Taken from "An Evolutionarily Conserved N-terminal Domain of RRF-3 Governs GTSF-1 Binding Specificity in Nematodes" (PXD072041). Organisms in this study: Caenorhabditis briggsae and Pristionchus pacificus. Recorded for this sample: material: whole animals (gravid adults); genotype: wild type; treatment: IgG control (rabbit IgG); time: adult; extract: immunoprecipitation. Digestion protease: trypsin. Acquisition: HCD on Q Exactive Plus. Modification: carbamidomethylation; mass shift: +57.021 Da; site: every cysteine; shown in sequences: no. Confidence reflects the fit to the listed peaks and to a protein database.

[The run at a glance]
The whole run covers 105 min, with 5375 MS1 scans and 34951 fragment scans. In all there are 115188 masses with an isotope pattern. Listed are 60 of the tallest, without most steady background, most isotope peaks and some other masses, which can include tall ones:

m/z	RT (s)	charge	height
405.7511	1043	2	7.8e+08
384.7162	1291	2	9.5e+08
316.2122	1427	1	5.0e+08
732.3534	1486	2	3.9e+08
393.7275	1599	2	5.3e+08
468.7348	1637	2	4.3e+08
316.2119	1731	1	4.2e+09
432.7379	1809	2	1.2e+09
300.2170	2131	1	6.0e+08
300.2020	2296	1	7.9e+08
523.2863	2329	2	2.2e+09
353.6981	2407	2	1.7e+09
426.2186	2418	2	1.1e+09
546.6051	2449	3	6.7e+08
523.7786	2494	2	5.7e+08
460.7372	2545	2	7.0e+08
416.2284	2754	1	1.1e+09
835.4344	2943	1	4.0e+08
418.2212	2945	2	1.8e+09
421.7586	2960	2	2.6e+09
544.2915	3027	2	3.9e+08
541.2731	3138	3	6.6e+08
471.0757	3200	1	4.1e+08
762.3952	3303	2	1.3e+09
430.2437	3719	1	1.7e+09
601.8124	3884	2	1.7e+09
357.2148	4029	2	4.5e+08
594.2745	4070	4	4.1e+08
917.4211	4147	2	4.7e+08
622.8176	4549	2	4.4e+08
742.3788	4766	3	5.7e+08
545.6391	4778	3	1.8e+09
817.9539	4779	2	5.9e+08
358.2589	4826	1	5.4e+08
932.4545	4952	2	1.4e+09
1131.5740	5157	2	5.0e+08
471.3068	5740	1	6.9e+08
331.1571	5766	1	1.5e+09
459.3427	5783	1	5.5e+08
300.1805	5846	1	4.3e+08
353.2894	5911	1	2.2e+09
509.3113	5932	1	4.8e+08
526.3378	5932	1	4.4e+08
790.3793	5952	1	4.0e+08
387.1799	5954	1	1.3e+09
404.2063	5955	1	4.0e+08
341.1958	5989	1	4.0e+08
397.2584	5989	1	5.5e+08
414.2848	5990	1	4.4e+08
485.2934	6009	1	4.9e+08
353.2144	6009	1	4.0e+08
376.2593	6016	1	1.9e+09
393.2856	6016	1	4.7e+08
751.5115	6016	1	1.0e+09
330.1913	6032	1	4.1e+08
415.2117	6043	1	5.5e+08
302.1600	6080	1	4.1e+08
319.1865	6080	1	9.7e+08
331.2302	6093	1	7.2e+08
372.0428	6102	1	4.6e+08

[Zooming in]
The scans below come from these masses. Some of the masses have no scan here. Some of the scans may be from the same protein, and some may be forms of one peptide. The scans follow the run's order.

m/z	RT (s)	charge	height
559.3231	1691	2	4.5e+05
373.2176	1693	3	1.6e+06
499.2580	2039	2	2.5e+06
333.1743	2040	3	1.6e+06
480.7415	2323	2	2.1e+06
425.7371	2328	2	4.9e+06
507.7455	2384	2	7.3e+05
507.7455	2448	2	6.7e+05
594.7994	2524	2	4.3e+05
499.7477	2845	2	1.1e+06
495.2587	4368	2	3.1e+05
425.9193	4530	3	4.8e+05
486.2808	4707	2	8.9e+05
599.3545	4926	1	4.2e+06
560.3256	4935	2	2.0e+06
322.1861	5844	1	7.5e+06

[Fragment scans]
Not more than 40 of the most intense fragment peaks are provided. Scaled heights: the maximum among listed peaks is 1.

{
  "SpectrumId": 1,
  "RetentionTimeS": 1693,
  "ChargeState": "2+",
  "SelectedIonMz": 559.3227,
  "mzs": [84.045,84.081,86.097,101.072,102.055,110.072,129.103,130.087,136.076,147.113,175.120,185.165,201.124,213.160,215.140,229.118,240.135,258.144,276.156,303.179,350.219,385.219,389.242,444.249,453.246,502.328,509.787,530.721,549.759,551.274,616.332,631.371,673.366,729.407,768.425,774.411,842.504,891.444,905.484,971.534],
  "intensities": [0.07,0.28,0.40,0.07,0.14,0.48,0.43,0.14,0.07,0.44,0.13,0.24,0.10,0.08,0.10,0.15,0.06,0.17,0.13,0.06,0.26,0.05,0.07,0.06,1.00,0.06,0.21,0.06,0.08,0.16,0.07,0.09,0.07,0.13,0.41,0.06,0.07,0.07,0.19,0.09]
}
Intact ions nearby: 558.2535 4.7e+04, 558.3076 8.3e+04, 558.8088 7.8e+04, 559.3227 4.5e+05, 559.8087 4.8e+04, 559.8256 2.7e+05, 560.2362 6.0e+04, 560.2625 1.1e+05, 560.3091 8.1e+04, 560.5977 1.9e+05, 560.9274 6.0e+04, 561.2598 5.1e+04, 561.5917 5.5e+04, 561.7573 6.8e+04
Peak identities: y1+ at 147.113, y2+ at 276.156, y3+ at 389.242, y4+ at 502.328, y5+ at 631.371, y6+ at 768.425, y7+ at 905.484, y7++ at 453.246, y8++ at 509.787, b2+ at 213.160, b3+ at 350.219, b5+ at 616.332, b6+ at 729.407, b7+ at 842.504, b8+ at 971.534, y1-H2O+ at 129.103, y1-NH3+ at 130.087, y2-H2O+ at 258.144, a2+ at 185.165, immonium E-H2O at 84.045, immonium K-NH3 at 84.081, immonium L/I at 86.097, immonium E at 102.055, immonium H at 110.072
Ranking: {"VLHHELLEK": "99%"}
Source protein: a variant or close relative of Ifa-1 (WBGene00093410, A0A2A6D1W1, Pristionchus pacificus)

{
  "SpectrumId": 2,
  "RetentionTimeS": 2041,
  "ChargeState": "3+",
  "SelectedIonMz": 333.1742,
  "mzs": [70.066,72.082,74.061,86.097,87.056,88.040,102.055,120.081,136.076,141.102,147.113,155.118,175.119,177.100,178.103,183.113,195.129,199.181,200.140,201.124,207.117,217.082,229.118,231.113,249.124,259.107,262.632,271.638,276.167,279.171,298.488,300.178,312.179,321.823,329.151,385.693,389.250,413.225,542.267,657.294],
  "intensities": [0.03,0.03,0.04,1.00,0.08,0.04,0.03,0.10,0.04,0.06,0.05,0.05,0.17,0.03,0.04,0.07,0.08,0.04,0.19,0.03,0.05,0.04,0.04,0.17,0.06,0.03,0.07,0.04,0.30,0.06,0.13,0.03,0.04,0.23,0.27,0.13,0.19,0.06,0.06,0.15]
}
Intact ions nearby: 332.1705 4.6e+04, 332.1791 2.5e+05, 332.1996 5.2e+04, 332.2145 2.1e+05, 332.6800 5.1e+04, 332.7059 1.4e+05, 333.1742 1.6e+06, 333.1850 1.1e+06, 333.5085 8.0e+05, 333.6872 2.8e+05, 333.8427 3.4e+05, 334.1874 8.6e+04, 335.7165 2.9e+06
Peak identities: y1+ at 175.119, y2+ at 312.179, y3+ at 413.225, y3++ at 207.117, y4+ at 542.267, y4++ at 271.638, y5+ at 657.294, y5++ at 329.151, y6++ at 385.693, y4-H2O++ at 262.632, a1+ at 87.056, a2+ at 200.140, int ID-CO at 201.124, int ID at 229.118, immonium T at 74.061, immonium L/I at 86.097, immonium D at 88.040, immonium E at 102.055
Ranking: {"NLIDETHR": "99%"}
Source protein: Ifa-1 (WBGene00093410, A0A2A6D1W1, Pristionchus pacificus)

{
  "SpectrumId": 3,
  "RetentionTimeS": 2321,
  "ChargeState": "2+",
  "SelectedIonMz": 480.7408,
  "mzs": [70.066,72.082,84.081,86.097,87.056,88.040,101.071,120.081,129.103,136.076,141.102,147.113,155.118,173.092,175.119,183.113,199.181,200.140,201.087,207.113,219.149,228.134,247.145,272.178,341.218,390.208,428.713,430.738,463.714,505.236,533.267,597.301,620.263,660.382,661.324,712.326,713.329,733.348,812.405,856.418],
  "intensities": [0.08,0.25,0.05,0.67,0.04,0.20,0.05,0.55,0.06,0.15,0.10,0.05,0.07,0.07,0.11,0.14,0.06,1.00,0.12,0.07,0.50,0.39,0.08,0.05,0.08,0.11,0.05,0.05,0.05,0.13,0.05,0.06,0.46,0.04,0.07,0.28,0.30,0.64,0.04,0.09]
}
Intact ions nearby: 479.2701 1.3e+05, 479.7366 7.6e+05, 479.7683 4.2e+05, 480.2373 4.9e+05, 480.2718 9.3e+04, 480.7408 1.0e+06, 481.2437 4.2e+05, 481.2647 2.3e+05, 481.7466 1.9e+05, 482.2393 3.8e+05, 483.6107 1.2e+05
Peak identities: y1+ at 175.119, y3+ at 390.208, y4+ at 505.236, y5+ at 620.263, y6+ at 733.348, b2+ at 228.134, b3+ at 341.218, a1+ at 87.056, a2+ at 200.140, immonium L/I at 86.097, immonium D at 88.040
Ranking: {"NLIDDTNR": "99%"}
Source protein: a variant or close relative of Ifa-1 (WBGene00093410, A0A2A6D1W1, Pristionchus pacificus)

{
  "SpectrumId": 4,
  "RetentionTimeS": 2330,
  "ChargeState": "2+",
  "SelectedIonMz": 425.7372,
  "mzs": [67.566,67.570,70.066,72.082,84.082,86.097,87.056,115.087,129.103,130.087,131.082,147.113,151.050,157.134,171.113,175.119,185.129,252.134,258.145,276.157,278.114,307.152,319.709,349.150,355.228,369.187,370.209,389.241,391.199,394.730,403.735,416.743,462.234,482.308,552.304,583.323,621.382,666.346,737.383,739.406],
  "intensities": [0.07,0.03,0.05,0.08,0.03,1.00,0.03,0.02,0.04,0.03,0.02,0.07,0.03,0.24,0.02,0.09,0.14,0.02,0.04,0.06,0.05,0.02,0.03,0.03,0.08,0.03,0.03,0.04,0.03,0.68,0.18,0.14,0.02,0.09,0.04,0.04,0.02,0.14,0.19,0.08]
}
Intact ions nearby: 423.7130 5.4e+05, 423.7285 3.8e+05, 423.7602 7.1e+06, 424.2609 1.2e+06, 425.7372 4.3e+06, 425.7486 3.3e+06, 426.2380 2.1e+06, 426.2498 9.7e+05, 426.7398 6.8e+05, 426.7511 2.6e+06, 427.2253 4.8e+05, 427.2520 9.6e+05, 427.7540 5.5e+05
Peak identities: y1+ at 147.113, y2+ at 276.157, y3+ at 389.241, y4+ at 552.304, y5+ at 666.346, y6+ at 737.383, b2+ at 185.129, b4+ at 462.234, y1-H2O+ at 129.103, y1-NH3+ at 130.087, y2-H2O+ at 258.145, a2+ at 157.134, int NY at 278.114, int ANY at 349.150, int NYI at 391.199, immonium K-NH3 at 84.082, immonium L/I at 86.097, immonium N at 87.056
Ranking: {"LANYIEK": "45%", "IANYLEK": "45%", "LANYLEK": "5%"}
Source protein: Ifa-1 (WBGene00093410, A0A2A6D1W1, Pristionchus pacificus)

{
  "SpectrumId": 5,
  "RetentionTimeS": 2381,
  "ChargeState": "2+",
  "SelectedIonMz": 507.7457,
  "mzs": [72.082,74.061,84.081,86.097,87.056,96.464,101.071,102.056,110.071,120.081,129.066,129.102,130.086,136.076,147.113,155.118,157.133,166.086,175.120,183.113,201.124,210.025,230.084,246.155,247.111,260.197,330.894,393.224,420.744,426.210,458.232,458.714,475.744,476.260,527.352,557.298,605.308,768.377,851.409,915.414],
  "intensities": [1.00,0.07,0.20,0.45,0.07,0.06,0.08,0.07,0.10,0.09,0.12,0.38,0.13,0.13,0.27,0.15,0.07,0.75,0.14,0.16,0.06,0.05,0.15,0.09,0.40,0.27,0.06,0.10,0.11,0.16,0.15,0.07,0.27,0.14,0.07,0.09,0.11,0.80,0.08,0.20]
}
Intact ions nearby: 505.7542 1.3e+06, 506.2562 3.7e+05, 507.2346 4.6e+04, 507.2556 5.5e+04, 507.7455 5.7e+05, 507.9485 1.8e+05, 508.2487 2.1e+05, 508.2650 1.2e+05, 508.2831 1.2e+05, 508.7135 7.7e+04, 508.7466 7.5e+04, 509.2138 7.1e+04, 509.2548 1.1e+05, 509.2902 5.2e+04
Peak identities: y1+ at 147.113, y2+ at 260.197, y5+ at 605.308, y6+ at 768.377, y7+ at 915.414, b2+ at 247.111, y1-H2O+ at 129.102, y1-NH3+ at 130.086, y7-CH4SO+ at 851.409, b2-CH4SO+ at 183.113, prec-CH4SO++ at 475.744, immonium V at 72.082, immonium K-NH3 at 84.081, immonium L/I at 86.097, immonium E at 102.056, immonium Y at 136.076
Ranking: {"VM[+15.9949]YESELK": "99%"}
Source protein: Ifa-1 (WBGene00093410, A0A2A6D1W1, Pristionchus pacificus)

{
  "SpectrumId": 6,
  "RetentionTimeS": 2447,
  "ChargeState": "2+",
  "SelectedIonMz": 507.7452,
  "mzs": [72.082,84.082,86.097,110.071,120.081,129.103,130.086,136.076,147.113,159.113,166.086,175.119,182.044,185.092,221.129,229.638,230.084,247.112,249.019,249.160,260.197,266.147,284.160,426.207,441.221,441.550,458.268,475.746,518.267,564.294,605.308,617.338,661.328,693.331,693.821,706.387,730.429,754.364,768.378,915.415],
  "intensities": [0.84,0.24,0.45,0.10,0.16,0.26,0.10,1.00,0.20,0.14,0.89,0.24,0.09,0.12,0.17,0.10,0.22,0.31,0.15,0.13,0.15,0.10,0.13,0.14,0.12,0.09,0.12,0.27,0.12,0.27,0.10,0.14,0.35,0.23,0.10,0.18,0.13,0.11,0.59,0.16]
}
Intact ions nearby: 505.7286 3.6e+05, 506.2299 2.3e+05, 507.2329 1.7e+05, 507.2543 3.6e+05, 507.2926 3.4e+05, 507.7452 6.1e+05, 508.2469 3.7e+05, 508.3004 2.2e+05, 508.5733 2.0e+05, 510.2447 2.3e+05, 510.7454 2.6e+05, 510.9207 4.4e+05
Same precursor as scan 5. The peaks in common include scan 5's b2+, y1+, y2+, y6+ and y7+.
Peak identities: y1+ at 147.113, y2+ at 260.197, y6+ at 768.378, y7+ at 915.415, b2+ at 247.112, y1-H2O+ at 129.103, y1-NH3+ at 130.086, prec-CH4SO++ at 475.746, immonium V at 72.082, immonium K-NH3 at 84.082, immonium L/I at 86.097, immonium Y at 136.076
Ranking: {"VM[+15.9949]YESELK": "99%"}
Source protein: Ifa-1 (WBGene00093410, A0A2A6D1W1, Pristionchus pacificus)

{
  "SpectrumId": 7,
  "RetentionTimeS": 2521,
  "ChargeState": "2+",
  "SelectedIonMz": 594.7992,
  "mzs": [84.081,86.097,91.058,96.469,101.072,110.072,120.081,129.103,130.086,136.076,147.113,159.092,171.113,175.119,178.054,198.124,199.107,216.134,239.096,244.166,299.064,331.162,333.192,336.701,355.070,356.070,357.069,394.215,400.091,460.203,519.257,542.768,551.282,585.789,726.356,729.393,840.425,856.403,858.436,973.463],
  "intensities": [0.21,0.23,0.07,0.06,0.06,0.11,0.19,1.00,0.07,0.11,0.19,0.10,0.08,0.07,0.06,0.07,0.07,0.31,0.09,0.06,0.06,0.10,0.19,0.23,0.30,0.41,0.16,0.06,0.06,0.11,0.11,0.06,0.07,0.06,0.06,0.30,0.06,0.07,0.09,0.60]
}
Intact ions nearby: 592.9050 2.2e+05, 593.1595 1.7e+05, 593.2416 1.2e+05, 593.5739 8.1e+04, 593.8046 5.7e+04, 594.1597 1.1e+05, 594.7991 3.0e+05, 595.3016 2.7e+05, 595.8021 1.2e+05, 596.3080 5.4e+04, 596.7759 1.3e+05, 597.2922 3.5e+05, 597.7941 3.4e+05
Peak identities: y1+ at 147.113, y2+ at 333.192, y4+ at 519.257, y6+ at 729.393, y7+ at 858.436, y8+ at 973.463, y9++ at 551.282, b2+ at 216.134, b3+ at 331.162, b4+ at 460.203, b8+ at 856.403, y1-H2O+ at 129.103, y1-NH3+ at 130.086, y7-H2O+ at 840.425, y9-NH3++ at 542.768, b2-H2O+ at 198.124, b2-NH3+ at 199.107, prec-H2O++ at 585.789, int IG at 171.113, immonium K-NH3 at 84.081, immonium L/I at 86.097, immonium W at 159.092
Ranking: {"SKDEPIGEWK": "99%"}
Source protein: a variant or close relative of Ifa-1 (WBGene00093410, A0A2A6D1W1, Pristionchus pacificus)

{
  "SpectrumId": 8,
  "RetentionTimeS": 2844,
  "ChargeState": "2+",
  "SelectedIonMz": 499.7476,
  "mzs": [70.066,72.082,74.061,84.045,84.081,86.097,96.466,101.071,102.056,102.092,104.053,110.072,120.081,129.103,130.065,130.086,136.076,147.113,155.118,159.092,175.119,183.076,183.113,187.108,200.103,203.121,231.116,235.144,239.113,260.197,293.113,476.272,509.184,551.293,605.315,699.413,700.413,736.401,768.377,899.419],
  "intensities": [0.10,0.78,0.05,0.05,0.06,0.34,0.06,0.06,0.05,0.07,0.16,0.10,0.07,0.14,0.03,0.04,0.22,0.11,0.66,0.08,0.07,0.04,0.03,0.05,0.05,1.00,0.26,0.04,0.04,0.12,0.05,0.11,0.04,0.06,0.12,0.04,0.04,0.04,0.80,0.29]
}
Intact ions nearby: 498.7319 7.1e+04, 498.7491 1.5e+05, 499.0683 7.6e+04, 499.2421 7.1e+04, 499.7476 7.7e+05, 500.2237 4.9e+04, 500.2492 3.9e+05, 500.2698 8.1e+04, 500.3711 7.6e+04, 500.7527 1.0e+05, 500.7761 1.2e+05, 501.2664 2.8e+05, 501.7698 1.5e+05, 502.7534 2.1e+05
Against scan 6, the neutral mass is about 16.00 Da lighter. The peaks in common include scan 6's y1+, y2+ and y6+. Moved by the same mass: scan 6's b2+ to 231.116, y7+ to 899.419.
Peak identities: y1+ at 147.113, y2+ at 260.197, y4+ at 476.272, y5+ at 605.315, y6+ at 768.377, y7+ at 899.419, b2+ at 231.116, y1-H2O+ at 129.103, y1-NH3+ at 130.086, a2+ at 203.121, int YE at 293.113, immonium V at 72.082, immonium E-H2O at 84.045, immonium K-NH3 at 84.081, immonium L/I at 86.097, immonium E at 102.056, immonium M at 104.053, immonium Y at 136.076
Ranking: {"VMYESELK": "99%"}
Source protein: Ifa-1 (WBGene00093410, A0A2A6D1W1, Pristionchus pacificus)

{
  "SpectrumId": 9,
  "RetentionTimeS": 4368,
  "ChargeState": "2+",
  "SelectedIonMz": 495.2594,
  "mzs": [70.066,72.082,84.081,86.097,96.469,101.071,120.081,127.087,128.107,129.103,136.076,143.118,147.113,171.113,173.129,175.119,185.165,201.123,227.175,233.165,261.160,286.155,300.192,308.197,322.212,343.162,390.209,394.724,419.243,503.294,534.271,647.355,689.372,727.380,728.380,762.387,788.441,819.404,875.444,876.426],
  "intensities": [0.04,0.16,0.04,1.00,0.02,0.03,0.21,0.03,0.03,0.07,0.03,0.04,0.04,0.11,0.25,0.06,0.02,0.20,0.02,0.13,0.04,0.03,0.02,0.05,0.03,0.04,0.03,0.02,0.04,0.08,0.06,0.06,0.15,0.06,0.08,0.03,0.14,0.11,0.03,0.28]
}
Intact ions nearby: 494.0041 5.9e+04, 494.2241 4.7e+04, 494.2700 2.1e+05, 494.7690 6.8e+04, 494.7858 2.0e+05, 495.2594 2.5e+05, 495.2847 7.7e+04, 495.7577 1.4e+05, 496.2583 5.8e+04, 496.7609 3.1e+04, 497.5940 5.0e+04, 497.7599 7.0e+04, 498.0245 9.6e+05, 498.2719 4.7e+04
Peak identities: y1+ at 175.119, y3+ at 419.243, y4+ at 534.271, y5+ at 647.355, y6+ at 762.387, y7+ at 819.404, y8+ at 876.426, b2+ at 171.113, b4+ at 343.162, a2+ at 143.118, immonium L/I at 86.097
Ranking: {"LGGDLDMLR": "99%"}
Source protein: Ifa-1 (WBGene00093410, A0A2A6D1W1, Pristionchus pacificus)

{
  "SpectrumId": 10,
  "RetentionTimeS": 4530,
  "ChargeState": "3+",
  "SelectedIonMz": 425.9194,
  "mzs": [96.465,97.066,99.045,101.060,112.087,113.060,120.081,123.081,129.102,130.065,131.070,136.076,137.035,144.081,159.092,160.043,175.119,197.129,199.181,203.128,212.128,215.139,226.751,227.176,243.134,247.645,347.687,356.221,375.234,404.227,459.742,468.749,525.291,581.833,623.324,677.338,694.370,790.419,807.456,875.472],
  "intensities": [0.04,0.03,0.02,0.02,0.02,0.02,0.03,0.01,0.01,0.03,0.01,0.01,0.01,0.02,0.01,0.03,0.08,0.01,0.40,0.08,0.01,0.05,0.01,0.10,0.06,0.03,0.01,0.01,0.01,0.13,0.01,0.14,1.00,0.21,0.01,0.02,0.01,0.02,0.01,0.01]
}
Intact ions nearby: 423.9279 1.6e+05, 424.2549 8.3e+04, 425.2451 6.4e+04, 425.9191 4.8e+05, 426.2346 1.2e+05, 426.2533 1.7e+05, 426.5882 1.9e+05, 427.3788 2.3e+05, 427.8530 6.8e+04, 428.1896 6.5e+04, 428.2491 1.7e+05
Peak identities: y1+ at 175.119, y3++ at 247.645, y4+ at 623.324, y5+ at 694.370, y5++ at 347.687, y6+ at 807.456, y6++ at 404.227, y7++ at 468.749, y8++ at 525.291, y9++ at 581.833, b2+ at 227.176, y5-NH3+ at 677.338, y6-NH3+ at 790.419, y7-H2O++ at 459.742, a2+ at 199.181, int LE-CO at 215.139, int LE at 243.134, int ILE at 356.221, immonium R-NH3 at 112.087, immonium Y at 136.076
Ranking: {"LILELAEYRR": "99%"}
Source protein: a variant or close relative of Ifa-1 (WBGene00093410, A0A2A6D1W1, Pristionchus pacificus)

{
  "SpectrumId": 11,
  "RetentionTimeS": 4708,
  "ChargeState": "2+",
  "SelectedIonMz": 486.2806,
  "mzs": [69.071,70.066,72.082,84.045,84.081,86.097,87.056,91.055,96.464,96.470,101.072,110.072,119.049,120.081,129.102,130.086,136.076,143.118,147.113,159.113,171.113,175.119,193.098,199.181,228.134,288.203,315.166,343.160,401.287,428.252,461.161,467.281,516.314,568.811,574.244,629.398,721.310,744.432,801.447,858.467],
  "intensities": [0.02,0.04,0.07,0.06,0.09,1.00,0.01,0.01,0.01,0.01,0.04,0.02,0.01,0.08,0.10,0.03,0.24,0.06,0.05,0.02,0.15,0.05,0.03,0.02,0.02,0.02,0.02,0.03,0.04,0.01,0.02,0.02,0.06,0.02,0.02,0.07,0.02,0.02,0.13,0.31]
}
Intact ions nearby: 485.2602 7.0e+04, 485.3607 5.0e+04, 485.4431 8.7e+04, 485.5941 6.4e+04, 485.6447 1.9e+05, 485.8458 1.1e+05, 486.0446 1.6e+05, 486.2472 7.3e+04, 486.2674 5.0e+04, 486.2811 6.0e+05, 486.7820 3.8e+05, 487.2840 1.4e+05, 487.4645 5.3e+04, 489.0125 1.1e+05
Peak identities: y1+ at 175.119, y2+ at 288.203, y3+ at 401.287, y4+ at 516.314, y5+ at 629.398, y6+ at 744.432, y7+ at 801.447, y8+ at 858.467, b2+ at 171.113, b3+ at 228.134, b4+ at 343.160, a2+ at 143.118, a4+ at 315.166, immonium L/I at 86.097
Ranking: {"LGGDLDLLR": "99%"}
Source protein: a variant or close relative of Ifa-1 (WBGene00093410, A0A2A6D1W1, Pristionchus pacificus)

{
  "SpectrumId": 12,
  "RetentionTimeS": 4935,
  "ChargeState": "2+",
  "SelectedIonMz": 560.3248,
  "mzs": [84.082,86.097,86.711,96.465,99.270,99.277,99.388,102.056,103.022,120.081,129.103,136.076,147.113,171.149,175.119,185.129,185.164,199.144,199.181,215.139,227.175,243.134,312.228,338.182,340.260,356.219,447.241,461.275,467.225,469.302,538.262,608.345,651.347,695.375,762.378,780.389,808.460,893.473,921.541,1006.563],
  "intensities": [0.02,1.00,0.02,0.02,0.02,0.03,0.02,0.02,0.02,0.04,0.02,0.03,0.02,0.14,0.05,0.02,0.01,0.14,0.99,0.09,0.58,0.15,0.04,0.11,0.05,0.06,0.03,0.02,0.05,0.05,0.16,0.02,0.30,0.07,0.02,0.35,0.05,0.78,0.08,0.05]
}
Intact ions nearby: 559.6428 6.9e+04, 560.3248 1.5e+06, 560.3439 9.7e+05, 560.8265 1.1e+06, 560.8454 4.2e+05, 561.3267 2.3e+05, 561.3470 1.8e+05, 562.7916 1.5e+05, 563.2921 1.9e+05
Against scan 10, this peptide measures about 156.10 Da lighter. Recurring here: that scan's b2+ and y1+. Moved by the same mass, divided by the ion's charge: that scan's y4+ to 467.225 (y3+ here), y5+ to 538.262 (y4+ here), y6+ to 651.347 (y5+ here), y8++ to 447.241 (y7++ here).
Peak identities: y1+ at 175.119, y2+ at 338.182, y3+ at 467.225, y4+ at 538.262, y5+ at 651.347, y6+ at 780.389, y7+ at 893.473, y7++ at 447.241, y8+ at 1006.563, b2+ at 227.175, b3+ at 340.260, b4+ at 469.302, y6-H2O+ at 762.378, a2+ at 199.181, int LA at 185.129, int LE-CO at 215.139, int LE at 243.134, int ILE at 356.219, immonium L/I at 86.097, immonium E at 102.056, immonium Y at 136.076
Ranking: {"LILELAEYR": "99%"}
Source protein: a variant or close relative of Ifa-1 (WBGene00093410, A0A2A6D1W1, Pristionchus pacificus)

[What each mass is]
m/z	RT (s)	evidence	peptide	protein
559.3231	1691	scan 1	VLHHELLEK	a variant or close relative of Ifa-1 (A0A2A6D1W1)
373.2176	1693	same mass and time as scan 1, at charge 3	VLHHELLEK	a variant or close relative of Ifa-1 (A0A2A6D1W1)
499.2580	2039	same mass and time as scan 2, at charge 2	NLIDETHR	Ifa-1 (A0A2A6D1W1)
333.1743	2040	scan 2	NLIDETHR	Ifa-1 (A0A2A6D1W1)
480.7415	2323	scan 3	NLIDDTNR	a variant or close relative of Ifa-1 (A0A2A6D1W1)
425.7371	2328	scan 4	LANYIEK (I or L uncertain)	Ifa-1 (A0A2A6D1W1)
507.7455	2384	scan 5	VM[+15.9949]YESELK	Ifa-1 (A0A2A6D1W1)
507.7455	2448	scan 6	VM[+15.9949]YESELK	Ifa-1 (A0A2A6D1W1)
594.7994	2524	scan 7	SKDEPIGEWK	a variant or close relative of Ifa-1 (A0A2A6D1W1)
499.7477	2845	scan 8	VMYESELK	Ifa-1 (A0A2A6D1W1)
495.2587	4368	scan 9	LGGDLDMLR	Ifa-1 (A0A2A6D1W1)
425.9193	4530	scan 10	LILELAEYRR	a variant or close relative of Ifa-1 (A0A2A6D1W1)
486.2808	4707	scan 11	LGGDLDLLR	a variant or close relative of Ifa-1 (A0A2A6D1W1)
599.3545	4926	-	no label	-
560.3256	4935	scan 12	LILELAEYR	a variant or close relative of Ifa-1 (A0A2A6D1W1)
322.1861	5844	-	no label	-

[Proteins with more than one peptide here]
- Scans 1, 2, 3, 4, 5, 6, 7, 8, 9, 10, 11 and 12: 10 peptides of Ifa-1 (WBGene00093410, A0A2A6D1W1, Pristionchus pacificus) or of its close relatives.